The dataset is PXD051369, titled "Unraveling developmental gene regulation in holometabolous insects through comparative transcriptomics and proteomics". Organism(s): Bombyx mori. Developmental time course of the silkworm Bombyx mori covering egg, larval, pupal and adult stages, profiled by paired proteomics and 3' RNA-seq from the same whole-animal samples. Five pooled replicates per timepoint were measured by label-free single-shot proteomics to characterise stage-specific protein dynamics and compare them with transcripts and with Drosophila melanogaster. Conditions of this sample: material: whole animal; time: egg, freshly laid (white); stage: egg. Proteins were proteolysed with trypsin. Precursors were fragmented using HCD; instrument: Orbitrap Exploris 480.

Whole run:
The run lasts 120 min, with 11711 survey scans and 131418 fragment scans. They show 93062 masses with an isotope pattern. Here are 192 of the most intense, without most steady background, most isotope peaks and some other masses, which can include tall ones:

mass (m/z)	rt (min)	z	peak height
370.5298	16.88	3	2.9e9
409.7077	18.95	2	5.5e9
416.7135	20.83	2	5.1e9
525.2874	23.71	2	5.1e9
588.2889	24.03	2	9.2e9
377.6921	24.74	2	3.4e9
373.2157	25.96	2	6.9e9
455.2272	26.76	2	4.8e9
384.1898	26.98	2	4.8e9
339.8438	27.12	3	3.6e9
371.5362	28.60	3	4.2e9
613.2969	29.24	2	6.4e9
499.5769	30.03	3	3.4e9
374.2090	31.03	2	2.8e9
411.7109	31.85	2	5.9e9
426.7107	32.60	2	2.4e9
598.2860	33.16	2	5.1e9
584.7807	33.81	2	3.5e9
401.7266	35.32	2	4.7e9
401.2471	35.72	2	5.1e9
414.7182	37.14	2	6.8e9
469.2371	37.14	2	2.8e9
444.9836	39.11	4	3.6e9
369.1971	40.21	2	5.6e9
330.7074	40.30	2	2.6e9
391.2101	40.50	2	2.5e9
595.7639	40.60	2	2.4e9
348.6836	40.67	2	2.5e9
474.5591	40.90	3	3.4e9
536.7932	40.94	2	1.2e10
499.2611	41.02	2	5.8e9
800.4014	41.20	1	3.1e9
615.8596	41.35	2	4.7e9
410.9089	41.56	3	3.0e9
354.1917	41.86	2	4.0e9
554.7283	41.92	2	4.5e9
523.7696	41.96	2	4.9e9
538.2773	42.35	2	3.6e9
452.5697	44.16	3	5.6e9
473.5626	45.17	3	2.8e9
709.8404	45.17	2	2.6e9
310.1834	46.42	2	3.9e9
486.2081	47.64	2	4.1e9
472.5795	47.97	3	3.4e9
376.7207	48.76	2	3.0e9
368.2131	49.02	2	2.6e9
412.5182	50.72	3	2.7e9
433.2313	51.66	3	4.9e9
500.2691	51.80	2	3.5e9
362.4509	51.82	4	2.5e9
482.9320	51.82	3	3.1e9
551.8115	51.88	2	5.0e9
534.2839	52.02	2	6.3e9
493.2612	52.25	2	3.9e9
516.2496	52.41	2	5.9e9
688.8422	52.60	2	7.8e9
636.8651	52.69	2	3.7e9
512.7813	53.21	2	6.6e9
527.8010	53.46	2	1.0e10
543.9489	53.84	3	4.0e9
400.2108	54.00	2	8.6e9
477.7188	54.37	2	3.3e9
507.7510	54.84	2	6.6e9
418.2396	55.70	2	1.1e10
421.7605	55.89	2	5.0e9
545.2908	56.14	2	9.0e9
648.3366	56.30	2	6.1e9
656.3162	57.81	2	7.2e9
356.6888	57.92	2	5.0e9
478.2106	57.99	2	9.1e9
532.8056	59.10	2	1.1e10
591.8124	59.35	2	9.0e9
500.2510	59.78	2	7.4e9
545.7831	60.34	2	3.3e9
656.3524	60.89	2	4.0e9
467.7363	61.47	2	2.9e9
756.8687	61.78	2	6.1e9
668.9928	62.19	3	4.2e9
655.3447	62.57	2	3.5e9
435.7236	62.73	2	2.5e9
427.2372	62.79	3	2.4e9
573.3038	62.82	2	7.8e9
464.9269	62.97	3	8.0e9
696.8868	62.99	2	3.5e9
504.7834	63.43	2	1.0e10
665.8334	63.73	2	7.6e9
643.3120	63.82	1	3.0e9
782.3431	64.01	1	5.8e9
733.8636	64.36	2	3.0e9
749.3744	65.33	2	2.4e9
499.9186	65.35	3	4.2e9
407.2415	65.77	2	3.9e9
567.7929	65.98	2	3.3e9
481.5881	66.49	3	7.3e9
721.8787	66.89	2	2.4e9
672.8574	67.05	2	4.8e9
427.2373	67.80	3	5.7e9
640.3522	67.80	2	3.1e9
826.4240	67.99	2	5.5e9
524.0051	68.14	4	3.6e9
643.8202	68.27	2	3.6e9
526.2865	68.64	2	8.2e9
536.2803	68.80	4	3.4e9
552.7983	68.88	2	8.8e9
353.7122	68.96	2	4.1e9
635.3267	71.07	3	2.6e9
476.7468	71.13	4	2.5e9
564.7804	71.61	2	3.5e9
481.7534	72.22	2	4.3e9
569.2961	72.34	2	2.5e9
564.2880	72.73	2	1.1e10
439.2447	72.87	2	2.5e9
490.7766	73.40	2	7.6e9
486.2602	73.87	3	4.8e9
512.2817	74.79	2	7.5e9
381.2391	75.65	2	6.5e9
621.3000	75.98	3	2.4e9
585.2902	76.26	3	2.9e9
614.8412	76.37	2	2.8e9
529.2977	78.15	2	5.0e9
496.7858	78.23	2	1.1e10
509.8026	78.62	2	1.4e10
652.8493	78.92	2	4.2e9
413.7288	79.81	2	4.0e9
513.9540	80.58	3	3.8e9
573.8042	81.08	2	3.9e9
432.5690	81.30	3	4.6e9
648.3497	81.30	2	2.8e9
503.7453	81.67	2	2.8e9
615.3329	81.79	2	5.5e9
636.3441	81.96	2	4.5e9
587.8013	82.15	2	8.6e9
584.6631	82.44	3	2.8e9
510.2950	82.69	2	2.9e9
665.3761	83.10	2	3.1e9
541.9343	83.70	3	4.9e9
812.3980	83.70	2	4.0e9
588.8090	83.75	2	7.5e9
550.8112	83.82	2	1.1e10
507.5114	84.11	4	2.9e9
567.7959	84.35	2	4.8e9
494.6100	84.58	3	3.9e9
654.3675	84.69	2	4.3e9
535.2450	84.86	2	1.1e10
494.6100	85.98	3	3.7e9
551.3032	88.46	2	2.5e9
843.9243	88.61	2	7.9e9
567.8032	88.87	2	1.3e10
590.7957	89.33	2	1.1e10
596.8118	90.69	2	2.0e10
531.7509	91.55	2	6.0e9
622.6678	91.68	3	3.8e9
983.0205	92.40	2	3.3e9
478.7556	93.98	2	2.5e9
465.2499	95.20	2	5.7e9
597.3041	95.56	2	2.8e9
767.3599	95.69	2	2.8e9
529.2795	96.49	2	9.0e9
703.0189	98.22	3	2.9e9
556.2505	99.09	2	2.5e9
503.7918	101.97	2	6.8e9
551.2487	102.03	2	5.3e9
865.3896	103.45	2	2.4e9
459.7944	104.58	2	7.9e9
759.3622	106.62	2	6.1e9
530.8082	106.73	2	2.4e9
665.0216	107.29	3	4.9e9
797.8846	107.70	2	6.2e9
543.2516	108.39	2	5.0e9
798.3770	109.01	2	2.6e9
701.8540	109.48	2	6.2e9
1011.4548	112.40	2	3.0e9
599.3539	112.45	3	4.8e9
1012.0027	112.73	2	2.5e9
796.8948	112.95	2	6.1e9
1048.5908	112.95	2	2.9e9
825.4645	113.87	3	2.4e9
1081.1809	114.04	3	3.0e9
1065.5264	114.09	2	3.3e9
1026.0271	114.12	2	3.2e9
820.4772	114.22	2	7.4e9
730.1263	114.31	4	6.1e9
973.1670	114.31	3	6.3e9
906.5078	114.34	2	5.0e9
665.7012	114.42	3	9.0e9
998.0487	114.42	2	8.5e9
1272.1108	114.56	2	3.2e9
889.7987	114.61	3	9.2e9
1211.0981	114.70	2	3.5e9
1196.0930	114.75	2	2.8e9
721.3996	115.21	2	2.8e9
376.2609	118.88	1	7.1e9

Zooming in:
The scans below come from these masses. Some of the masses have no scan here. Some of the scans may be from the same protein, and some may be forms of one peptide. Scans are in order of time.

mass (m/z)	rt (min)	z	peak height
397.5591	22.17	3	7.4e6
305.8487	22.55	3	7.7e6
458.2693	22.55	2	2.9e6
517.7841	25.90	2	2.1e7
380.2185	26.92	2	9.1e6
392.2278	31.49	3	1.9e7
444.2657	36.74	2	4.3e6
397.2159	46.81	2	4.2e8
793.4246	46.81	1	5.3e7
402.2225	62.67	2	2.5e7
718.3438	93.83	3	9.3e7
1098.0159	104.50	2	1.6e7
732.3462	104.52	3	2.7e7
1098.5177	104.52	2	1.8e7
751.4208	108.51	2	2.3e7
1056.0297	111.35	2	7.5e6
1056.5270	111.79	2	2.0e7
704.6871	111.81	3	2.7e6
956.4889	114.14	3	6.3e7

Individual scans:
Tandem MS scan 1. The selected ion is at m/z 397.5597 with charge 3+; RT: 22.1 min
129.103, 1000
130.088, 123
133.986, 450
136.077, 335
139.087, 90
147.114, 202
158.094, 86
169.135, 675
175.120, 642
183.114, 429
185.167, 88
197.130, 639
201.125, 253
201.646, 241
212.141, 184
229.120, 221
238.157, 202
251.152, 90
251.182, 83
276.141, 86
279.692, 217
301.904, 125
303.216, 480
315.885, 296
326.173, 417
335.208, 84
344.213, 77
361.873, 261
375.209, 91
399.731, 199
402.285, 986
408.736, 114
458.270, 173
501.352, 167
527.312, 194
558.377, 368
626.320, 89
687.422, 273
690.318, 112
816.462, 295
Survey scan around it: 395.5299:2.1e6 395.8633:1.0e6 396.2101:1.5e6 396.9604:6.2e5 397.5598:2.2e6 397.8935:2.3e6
Best candidate: M(ox)KVEEGVVKR (0.99)
Source protein: 3DE-3beta-reductase (101735876, A0A1B2G267)
Annotated peaks: 402.285 is y3; 175.120 is y1; 303.216 is y2; 558.377 is y5; 816.462 is y7; 687.422 is y6; 201.125 is int. VE-CO; 201.646 is y3(2+); 229.120 is int. VE; 279.692 is y5(2+); 399.731 is y7-H2O(2+); 212.141 is b2-CH4SO; 458.270 is y8(2+); 501.352 is y4; 408.736 is y7(2+); 690.318 is b6; 375.209 is b3; 626.320 is b6-CH4SO; 158.094 is y1-NH3; 276.141 is b2; 335.208 is y6-H2O(2+); 251.182 is y4(2+); 344.213 is y6(2+)

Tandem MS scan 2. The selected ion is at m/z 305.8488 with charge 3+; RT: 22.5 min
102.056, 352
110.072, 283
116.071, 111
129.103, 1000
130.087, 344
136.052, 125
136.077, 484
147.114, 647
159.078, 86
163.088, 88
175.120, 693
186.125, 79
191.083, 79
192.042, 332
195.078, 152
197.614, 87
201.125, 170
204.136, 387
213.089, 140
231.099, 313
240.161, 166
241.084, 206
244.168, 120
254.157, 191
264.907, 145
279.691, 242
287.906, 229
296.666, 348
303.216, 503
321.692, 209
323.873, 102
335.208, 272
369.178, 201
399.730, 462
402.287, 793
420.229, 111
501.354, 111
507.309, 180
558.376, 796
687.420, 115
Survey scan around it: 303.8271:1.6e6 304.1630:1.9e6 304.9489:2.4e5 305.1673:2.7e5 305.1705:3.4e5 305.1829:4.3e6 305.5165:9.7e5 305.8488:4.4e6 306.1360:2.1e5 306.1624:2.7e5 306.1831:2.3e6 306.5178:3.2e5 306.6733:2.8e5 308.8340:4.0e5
Compared with scan 1, the neutral mass is about 275.13 Da lighter. The peaks in common include that scan's y1, y2, y3, y4, y5, y5(2+) and y6.
Best candidate: VEEGVVKR (0.99)
Source protein: 3DE-3beta-reductase (101735876, A0A1B2G267)
Annotated peaks: 558.376 is y5; 402.287 is y3; 175.120 is y1; 303.216 is y2; 399.730 is y7-H2O(2+); 102.056 is Imm-E; 335.208 is y6-H2O(2+); 279.691 is y5(2+); 201.125 is a2; 687.420 is y6; 501.354 is y4

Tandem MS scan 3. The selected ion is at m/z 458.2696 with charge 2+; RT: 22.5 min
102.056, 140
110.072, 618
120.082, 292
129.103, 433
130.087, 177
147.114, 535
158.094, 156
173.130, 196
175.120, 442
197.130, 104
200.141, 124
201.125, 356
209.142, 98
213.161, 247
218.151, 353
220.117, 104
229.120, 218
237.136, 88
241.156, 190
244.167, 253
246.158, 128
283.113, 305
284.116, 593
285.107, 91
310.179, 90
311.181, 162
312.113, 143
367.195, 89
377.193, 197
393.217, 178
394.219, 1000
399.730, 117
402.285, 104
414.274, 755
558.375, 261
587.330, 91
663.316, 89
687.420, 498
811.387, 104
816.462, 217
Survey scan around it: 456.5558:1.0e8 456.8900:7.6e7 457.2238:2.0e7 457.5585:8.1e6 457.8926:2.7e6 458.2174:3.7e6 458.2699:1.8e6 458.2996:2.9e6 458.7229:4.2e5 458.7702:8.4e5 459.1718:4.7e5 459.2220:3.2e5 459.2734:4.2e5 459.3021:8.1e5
The same neutral mass as scan 2, at another charge and at about the same time. Recurring here: scan 2's y1, y3, y5 and y6.
Best candidate: VEEGVVKR (0.99)
Source protein: 3DE-3beta-reductase (101735876, A0A1B2G267)
Annotated peaks: 687.420 is y6; 175.120 is y1; 201.125 is a2; 558.375 is y5; 229.120 is b2; 816.462 is y7; 158.094 is y1-NH3; 102.056 is Imm-E; 399.730 is y7-H2O(2+); 402.285 is y3

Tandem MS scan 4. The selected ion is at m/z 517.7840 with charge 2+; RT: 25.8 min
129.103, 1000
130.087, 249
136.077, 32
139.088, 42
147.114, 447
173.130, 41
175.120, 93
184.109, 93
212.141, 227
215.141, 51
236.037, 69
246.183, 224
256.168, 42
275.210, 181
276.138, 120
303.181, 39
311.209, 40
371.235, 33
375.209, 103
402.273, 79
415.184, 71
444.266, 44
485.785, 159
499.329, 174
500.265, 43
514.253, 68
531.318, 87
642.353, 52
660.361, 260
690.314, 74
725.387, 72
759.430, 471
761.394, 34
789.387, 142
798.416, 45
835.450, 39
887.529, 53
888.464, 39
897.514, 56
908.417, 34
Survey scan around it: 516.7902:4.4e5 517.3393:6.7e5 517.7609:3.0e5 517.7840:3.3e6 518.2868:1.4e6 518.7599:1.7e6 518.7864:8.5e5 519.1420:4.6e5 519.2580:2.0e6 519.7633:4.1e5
Compared with scan 1, this peptide measures about 156.10 Da lighter. Shared peaks include that scan's b2, b3 and b6. Moved by the same mass: scan 1's y2 to 147.114 (y1 here), y3 to 246.183 (y2 here), y5 to 402.273 (y4 here), y6 to 531.318 (y5 here), y7 to 660.361 (y6 here).
Best candidate: M(ox)KVEEGVVK (0.99)
Source protein: 3DE-3beta-reductase (101735876, A0A1B2G267)
Annotated peaks: 129.103 is y1-H2O; 759.430 is y7; 147.114 is y1; 660.361 is y6; 130.087 is y1-NH3; 212.141 is b2-CH4SO; 246.183 is y2; 485.785 is parent-CH4SO(2+); 789.387 is b7; 276.138 is b2; 375.209 is b3; 531.318 is y5; 402.273 is y4; 690.314 is b6; 725.387 is b7-CH4SO; 415.184 is int. VEEG; 887.529 is y8; 642.353 is y6-H2O; 444.266 is y8(2+); 256.168 is int. GVV; 311.209 is b3-CH4SO; 888.464 is b8; 761.394 is a7

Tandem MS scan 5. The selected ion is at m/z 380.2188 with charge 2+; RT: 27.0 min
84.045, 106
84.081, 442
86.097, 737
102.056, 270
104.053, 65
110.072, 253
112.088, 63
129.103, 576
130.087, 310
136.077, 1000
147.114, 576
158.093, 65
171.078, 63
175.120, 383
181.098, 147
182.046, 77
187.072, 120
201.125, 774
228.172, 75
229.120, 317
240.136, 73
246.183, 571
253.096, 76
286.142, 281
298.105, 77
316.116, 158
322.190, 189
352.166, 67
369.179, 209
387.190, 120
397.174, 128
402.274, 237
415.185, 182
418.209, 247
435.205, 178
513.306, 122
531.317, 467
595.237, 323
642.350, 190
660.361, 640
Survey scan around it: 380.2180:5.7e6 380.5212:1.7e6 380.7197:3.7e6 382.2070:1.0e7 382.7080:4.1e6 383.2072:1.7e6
Compared with scan 2, this peptide measures about 156.10 Da lighter. Moved by the same mass: that scan's y2 to 147.114 (y1 here), y3 to 246.183 (y2 here), y5 to 402.274 (y4 here), y6 to 531.317 (y5 here).
Best candidate: VEEGVVK (0.99)
Source protein: 3DE-3beta-reductase (101735876, A0A1B2G267)
Annotated peaks: 201.125 is a2; 660.361 is y6; 147.114 is y1; 129.103 is y1-H2O; 246.183 is y2; 531.317 is y5; 84.081 is Imm-K-NH3; 229.120 is b2; 130.087 is y1-NH3; 286.142 is int. EGV; 102.056 is Imm-E; 402.274 is y4; 642.350 is y6-H2O; 415.185 is b4; 316.116 is int. EEG; 397.174 is b4-H2O; 513.306 is y5-H2O; 387.190 is a4; 187.072 is int. EG; 84.045 is Imm-E-H2O; 298.105 is int. EEG-H2O; 228.172 is y2-H2O

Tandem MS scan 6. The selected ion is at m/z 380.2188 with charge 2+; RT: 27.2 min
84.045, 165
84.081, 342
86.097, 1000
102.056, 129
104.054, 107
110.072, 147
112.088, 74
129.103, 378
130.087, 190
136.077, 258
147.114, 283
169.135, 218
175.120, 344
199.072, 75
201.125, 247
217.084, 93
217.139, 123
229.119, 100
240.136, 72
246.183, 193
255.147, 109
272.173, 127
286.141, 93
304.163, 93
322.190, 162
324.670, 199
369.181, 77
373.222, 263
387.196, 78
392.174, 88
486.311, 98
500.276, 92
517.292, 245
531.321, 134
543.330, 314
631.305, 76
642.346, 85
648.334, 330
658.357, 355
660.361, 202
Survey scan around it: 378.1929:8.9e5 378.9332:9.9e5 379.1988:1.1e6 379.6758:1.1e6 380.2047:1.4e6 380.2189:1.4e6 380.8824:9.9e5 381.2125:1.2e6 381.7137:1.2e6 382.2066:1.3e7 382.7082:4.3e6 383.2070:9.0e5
The same precursor as scan 5 and at about the same time. The peaks in common include scan 5's b2, y1, y2, y5 and y6.
Best candidate: VEEGVVK (0.95)
Source protein: 3DE-3beta-reductase (101735876, A0A1B2G267)
Annotated peaks: 129.103 is y1-H2O; 84.081 is Imm-K-NH3; 147.114 is y1; 201.125 is a2; 660.361 is y6; 246.183 is y2; 130.087 is y1-NH3; 84.045 is Imm-E-H2O; 531.321 is y5; 102.056 is Imm-E; 229.119 is b2; 642.346 is y6-H2O

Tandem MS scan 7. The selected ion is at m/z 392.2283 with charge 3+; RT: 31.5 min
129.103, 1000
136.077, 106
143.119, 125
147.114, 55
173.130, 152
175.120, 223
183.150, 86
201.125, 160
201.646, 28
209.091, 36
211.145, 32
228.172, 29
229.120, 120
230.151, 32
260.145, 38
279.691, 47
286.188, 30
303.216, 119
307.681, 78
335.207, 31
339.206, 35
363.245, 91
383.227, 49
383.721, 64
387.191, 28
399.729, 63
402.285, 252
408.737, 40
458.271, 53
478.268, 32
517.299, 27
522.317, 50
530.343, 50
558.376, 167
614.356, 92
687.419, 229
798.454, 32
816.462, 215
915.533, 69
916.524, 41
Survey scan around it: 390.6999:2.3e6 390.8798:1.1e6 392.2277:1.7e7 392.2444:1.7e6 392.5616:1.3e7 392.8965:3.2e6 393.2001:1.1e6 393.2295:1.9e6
Relative to scan 1, this peptide measures about 15.99 Da lighter. Recurring here: scan 1's y3, y3(2+), y5, y5(2+), y6, y7, y7(2+) and y8(2+). Shifted by that mass: that scan's b2 to 260.145.
Best candidate: MKVEEGVVKR (0.99)
Source protein: 3DE-3beta-reductase (101735876, A0A1B2G267)
Annotated peaks: 402.285 is y3; 687.419 is y6; 175.120 is y1; 816.462 is y7; 558.376 is y5; 201.125 is int. VE-CO; 229.120 is int. VE; 303.216 is y2; 915.533 is y8; 399.729 is y7-H2O(2+); 458.271 is y8(2+); 522.317 is y9(2+); 279.691 is y5(2+); 408.737 is y7(2+); 260.145 is b2; 798.454 is y7-H2O; 335.207 is y6-H2O(2+); 286.188 is y2-NH3; 228.172 is int. KV; 201.646 is y3(2+)

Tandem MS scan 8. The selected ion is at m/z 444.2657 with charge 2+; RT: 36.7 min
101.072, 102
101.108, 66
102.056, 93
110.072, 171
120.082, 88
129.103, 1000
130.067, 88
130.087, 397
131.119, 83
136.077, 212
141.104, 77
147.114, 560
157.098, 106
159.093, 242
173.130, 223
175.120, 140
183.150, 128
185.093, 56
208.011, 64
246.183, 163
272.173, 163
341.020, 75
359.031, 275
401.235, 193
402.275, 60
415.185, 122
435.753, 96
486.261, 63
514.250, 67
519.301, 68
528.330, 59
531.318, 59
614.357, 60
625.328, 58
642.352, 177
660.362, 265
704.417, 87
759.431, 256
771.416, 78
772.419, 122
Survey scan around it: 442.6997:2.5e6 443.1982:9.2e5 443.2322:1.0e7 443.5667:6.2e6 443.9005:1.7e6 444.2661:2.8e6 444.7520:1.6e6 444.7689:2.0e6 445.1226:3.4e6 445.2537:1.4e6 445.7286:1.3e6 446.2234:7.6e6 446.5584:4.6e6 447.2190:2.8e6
Against scan 5, this peptide measures about 128.09 Da heavier. The peaks in common include scan 5's y1, y2, y4, y5 and y6.
Best candidate: KVEEGVVK (0.99)
Source protein: 3DE-3beta-reductase (101735876, A0A1B2G267)
Annotated peaks: 129.103 is y1-H2O; 147.114 is y1; 130.087 is y1-NH3; 660.362 is y6; 759.431 is y7; 642.352 is b6; 246.183 is y2; 415.185 is int. VEEG; 435.753 is parent-NH3(2+); 102.056 is Imm-E; 101.108 is a1; 486.261 is b4; 614.357 is a6; 402.275 is y4; 531.318 is y5; 625.328 is b6-NH3

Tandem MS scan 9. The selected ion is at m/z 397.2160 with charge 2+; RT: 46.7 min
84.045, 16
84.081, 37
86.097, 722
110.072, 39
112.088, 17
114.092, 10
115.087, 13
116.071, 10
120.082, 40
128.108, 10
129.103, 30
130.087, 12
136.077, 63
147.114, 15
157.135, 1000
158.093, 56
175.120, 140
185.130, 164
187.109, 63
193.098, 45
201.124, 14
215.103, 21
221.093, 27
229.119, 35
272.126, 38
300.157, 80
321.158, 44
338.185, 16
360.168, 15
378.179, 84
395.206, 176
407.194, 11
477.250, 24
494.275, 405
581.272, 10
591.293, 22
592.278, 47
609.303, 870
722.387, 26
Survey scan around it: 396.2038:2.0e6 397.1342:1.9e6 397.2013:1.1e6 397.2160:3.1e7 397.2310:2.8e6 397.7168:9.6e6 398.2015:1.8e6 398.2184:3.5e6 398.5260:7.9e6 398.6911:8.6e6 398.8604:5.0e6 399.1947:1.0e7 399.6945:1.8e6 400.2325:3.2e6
Best candidate: AIDVGYR (0.99)
Source protein: 3DE-3beta-reductase (101735876, A0A1B2G267)
Annotated peaks: 157.135 is a2; 609.303 is y5; 86.097 is Imm-L/I; 494.275 is y4; 395.206 is y3; 185.130 is b2; 175.120 is y1; 378.179 is y3-NH3; 300.157 is b3; 136.077 is Imm-Y; 187.109 is int. DV-CO; 158.093 is y1-NH3; 592.278 is y5-NH3; 193.098 is int. GY-CO; 321.158 is y2-NH3; 272.126 is int. DVG; 229.119 is int. ID; 221.093 is int. GY; 722.387 is y6; 477.250 is y4-NH3; 591.293 is y5-H2O; 215.103 is int. DV; 112.088 is Imm-R-NH3; 338.185 is y2; 201.124 is int. ID-CO

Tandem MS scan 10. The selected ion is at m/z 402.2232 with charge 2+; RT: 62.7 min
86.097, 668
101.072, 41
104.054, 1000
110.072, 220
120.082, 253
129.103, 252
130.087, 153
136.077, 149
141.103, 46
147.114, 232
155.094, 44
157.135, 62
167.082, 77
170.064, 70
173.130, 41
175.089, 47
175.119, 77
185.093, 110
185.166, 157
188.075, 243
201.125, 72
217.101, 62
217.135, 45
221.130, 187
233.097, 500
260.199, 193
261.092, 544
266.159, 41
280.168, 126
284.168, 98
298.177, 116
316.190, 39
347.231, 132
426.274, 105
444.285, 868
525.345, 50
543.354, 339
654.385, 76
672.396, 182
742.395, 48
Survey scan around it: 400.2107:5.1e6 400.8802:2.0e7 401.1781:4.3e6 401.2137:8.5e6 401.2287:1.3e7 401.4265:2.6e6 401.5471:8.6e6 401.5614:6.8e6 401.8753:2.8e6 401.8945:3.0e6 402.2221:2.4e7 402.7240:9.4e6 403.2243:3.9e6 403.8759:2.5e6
Best candidate: MEVPSLK (0.99)
Source protein: 3DE-3beta-reductase (101735876, A0A1B2G267)
Annotated peaks: 104.054 is Imm-M; 444.285 is y4; 86.097 is Imm-L/I; 261.092 is b2; 233.097 is a2; 543.354 is y5; 129.103 is y1-H2O; 147.114 is y1; 260.199 is y2; 672.396 is y6; 130.087 is y1-NH3; 347.231 is y3; 280.168 is int. PSL-H2O; 298.177 is int. PSL; 185.093 is int. PS; 426.274 is y4-H2O; 167.082 is int. PS-H2O; 654.385 is y6-H2O; 201.125 is int. SL; 525.345 is y5-H2O; 173.130 is int. SL-CO

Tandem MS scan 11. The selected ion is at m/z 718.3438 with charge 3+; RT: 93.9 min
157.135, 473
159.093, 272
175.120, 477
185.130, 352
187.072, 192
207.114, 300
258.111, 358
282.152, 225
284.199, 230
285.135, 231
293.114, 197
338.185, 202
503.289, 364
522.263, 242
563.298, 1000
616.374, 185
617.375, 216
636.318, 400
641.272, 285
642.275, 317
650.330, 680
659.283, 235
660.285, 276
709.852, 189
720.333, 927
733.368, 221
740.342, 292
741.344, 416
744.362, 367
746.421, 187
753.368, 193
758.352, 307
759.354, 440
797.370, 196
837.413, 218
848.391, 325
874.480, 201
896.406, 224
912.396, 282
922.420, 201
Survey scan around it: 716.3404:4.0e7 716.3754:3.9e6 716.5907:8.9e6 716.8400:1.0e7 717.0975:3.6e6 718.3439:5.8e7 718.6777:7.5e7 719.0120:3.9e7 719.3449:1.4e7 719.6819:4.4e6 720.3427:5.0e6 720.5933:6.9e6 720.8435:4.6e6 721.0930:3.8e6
Best candidate: HFDTASVYETEQEIGEAVK (0.90)
Source protein: 3DE-3beta-reductase (101735876, A0A1B2G267)
Annotated peaks: 503.289 is y5; 758.352 is b7; 740.342 is b7-H2O; 641.272 is b6-H2O; 659.283 is b6; 285.135 is b2; 616.374 is y6

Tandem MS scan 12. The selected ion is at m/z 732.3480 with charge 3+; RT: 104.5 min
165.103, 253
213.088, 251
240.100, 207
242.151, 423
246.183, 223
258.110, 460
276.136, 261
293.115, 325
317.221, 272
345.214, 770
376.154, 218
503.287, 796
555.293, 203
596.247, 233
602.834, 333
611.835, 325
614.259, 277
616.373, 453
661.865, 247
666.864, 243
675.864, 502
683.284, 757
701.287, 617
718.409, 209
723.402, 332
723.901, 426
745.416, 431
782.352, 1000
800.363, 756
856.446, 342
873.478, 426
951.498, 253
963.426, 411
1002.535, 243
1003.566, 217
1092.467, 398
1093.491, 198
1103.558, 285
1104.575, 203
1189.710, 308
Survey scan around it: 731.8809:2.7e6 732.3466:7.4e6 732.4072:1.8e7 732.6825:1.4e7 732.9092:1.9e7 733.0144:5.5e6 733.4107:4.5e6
Compared with scan 11, the neutral mass is about 42.01 Da heavier. Shared peaks include scan 11's y5 and y6. Moved by the same mass: that scan's b6 to 701.287, b7 to 800.363.
Best candidate: (ac)-HFDTASVYETEQEIGEAVK (0.70); alternatively another sequence or form (0.30)
Source protein: 3DE-3beta-reductase (101735876, A0A1B2G267), if the peptide is right
Annotated peaks: 782.352 is b7-H2O; 503.287 is y5; 683.284 is b6-H2O; 800.363 is b7; 701.287 is b6; 258.110 is int. EQ; 616.373 is y6; 745.416 is y7; 873.478 is y8; 963.426 is b8; 1092.467 is b9; 856.446 is y8-NH3; 293.115 is int. YE; 1103.558 is y10; 614.259 is b5; 317.221 is y3; 1002.535 is y9; 596.247 is b5-H2O; 246.183 is y2; 240.100 is int. EQ-H2O

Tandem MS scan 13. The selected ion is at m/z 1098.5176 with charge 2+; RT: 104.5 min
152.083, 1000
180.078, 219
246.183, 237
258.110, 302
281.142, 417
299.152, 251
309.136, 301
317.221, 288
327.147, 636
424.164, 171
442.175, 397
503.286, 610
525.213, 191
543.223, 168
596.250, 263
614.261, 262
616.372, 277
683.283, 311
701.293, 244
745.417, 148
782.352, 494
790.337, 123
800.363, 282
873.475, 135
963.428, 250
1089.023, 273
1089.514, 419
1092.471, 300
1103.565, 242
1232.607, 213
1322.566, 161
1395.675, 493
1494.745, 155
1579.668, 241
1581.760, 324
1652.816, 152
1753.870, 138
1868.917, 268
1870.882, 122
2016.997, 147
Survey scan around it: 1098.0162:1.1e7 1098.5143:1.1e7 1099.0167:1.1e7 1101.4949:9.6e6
Best candidate: (carb)-HFDTASVYETEQEIGEAVK (0.80); alternatively another sequence or form (0.20)
Source protein: 3DE-3beta-reductase (101735876, A0A1B2G267), if the peptide is right
Annotated peaks: 503.286 is y5; 1395.675 is y12; 1089.514 is parent-H2O(2+); 258.110 is int. GEA; 317.221 is y3; 616.372 is y6; 1103.565 is y10; 246.183 is y2; 1232.607 is y11; 1494.745 is y13; 1652.816 is y15; 745.417 is y7; 1753.870 is y16; 873.475 is y8

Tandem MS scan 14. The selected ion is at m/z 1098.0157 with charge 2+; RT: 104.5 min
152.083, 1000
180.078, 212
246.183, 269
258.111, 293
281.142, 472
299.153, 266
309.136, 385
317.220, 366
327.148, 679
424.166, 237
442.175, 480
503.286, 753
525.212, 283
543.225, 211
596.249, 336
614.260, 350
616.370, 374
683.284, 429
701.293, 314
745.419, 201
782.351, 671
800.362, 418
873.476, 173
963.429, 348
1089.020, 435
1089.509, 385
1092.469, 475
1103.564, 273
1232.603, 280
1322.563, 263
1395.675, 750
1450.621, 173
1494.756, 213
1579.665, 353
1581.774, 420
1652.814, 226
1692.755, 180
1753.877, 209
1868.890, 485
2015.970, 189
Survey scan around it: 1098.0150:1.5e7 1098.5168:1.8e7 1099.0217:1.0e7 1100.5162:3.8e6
Against scan 11, this peptide measures about 42.01 Da heavier. Shared peaks include scan 11's y5 and y6. Moved by the same mass: that scan's b2 to 327.148, b6 to 701.293, b7 to 800.362.
Best candidate: (ac)-HFDTASVYETEQEIGEAVK (0.90)
Source protein: 3DE-3beta-reductase (101735876, A0A1B2G267)
Annotated peaks: 152.083 is a1; 503.286 is y5; 1395.675 is y12; 327.148 is b2; 782.351 is b7-H2O; 1868.890 is y17; 442.175 is b3; 1092.469 is b9; 1089.020 is parent-H2O(2+); 683.284 is b6-H2O; 1581.774 is y14; 800.362 is b7; 1089.509 is parent-NH3(2+); 309.136 is b2-H2O; 616.370 is y6; 317.220 is y3; 1579.665 is b13; 614.260 is b5; 963.429 is b8; 596.249 is b5-H2O; 701.293 is b6; 258.111 is int. EQ; 525.212 is b4-H2O; 1232.603 is y11; 1103.564 is y10; 246.183 is y2; 299.153 is a2; 1322.563 is b11; 424.166 is b3-H2O; 1652.814 is y15; 180.078 is b1; 543.225 is b4; 1753.877 is y16; 745.419 is y7; 2015.970 is y18; 1692.755 is b14; 1450.621 is b12; 873.476 is y8

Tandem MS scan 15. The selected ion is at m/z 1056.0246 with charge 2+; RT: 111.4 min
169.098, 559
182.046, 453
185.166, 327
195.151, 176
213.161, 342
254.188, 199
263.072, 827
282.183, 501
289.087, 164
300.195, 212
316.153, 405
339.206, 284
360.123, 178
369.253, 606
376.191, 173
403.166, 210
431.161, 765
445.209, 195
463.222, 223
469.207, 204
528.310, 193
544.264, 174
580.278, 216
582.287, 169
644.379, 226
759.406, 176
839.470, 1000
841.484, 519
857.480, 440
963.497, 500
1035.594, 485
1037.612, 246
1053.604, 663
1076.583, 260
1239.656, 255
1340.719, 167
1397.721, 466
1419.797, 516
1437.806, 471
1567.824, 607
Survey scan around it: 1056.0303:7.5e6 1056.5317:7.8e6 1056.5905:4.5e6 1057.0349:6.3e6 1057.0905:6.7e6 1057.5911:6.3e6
Best candidate: DM(ox)PAIGLGTYLGFDQNGVVK (0.90)
Source protein: 3DE-3beta-reductase (101735876, A0A1B2G267)
Annotated peaks: 263.072 is b2; 431.161 is b4; 1567.824 is y15; 282.183 is int. PAI; 963.497 is y9; 1397.721 is y13; 339.206 is int. PAIG; 1076.583 is y10; 1239.656 is y11; 644.379 is y6; 403.166 is a4; 360.123 is b3; 759.406 is y7

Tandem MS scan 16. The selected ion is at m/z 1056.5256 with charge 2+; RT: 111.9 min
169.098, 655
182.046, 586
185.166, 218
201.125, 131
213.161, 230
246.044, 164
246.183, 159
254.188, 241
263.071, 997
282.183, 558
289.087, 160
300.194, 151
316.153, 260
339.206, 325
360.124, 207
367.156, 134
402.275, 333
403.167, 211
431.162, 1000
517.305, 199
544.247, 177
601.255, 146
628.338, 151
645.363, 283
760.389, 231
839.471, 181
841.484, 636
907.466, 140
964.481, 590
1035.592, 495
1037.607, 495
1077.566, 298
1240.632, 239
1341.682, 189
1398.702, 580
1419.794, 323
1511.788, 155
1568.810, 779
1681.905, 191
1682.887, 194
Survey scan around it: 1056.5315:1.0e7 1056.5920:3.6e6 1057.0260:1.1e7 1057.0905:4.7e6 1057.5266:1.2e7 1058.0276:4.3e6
Compared with scan 15, this peptide measures about 1.00 Da heavier. The peaks in common include that scan's b2, b3 and b4. Shifted by that mass: that scan's y9 to 964.481, y10 to 1077.566, y11 to 1240.632, y13 to 1398.702, y15 to 1568.810.
Best candidate: DM(ox)PAIGLGTYLGFDQN(deam)GVVK (0.99)
Source protein: 3DE-3beta-reductase (101735876, A0A1B2G267)
Annotated peaks: 431.162 is b4; 263.071 is b2; 1568.810 is y15; 169.098 is int. PA; 964.481 is y9; 1398.702 is y13; 282.183 is int. PAI; 402.275 is y4; 339.206 is int. PAIG; 1077.566 is y10; 645.363 is y6; 1240.632 is y11; 760.389 is y7; 403.167 is a4; 360.124 is b3; 517.305 is y5; 1681.905 is y16; 1341.682 is y12; 544.247 is b5; 246.183 is y2; 1511.788 is y14; 628.338 is y6-NH3; 907.466 is y8

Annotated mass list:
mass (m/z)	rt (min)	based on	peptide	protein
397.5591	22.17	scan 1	M(ox)KVEEGVVKR	3DE-3beta-reductase (A0A1B2G267)
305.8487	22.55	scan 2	VEEGVVKR	3DE-3beta-reductase (A0A1B2G267)
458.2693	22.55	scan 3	VEEGVVKR	3DE-3beta-reductase (A0A1B2G267)
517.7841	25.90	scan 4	M(ox)KVEEGVVK	3DE-3beta-reductase (A0A1B2G267)
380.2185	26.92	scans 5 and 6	VEEGVVK	3DE-3beta-reductase (A0A1B2G267)
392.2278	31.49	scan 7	MKVEEGVVKR	3DE-3beta-reductase (A0A1B2G267)
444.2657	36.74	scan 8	KVEEGVVK	3DE-3beta-reductase (A0A1B2G267)
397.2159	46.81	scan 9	AIDVGYR	3DE-3beta-reductase (A0A1B2G267)
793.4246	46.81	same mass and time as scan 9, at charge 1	AIDVGYR	3DE-3beta-reductase (A0A1B2G267)
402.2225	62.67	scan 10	MEVPSLK	3DE-3beta-reductase (A0A1B2G267)
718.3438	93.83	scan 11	HFDTASVYETEQEIGEAVK	3DE-3beta-reductase (A0A1B2G267)
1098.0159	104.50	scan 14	(ac)-HFDTASVYETEQEIGEAVK	3DE-3beta-reductase (A0A1B2G267)
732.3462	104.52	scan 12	(ac)-HFDTASVYETEQEIGEAVK (uncertain)	3DE-3beta-reductase (A0A1B2G267), if the peptide is right
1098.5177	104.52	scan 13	(carb)-HFDTASVYETEQEIGEAVK (uncertain)	3DE-3beta-reductase (A0A1B2G267), if the peptide is right
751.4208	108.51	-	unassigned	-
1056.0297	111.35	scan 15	DM(ox)PAIGLGTYLGFDQNGVVK	3DE-3beta-reductase (A0A1B2G267)
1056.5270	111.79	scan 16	DM(ox)PAIGLGTYLGFDQN(deam)GVVK	3DE-3beta-reductase (A0A1B2G267)
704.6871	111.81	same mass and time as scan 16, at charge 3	DM(ox)PAIGLGTYLGFDQN(deam)GVVK	3DE-3beta-reductase (A0A1B2G267)
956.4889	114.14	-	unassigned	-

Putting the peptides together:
- Scans 1, 2, 3, 4, 5, 6, 7, 8, 9, 10, 11, 14, 15 and 16: 9 peptides of 3DE-3beta-reductase (101735876, A0A1B2G267). These scans cover residues 21-27, 33-52 and 65-100 of its 343 residues. Scans 12 and 13 may belong here too.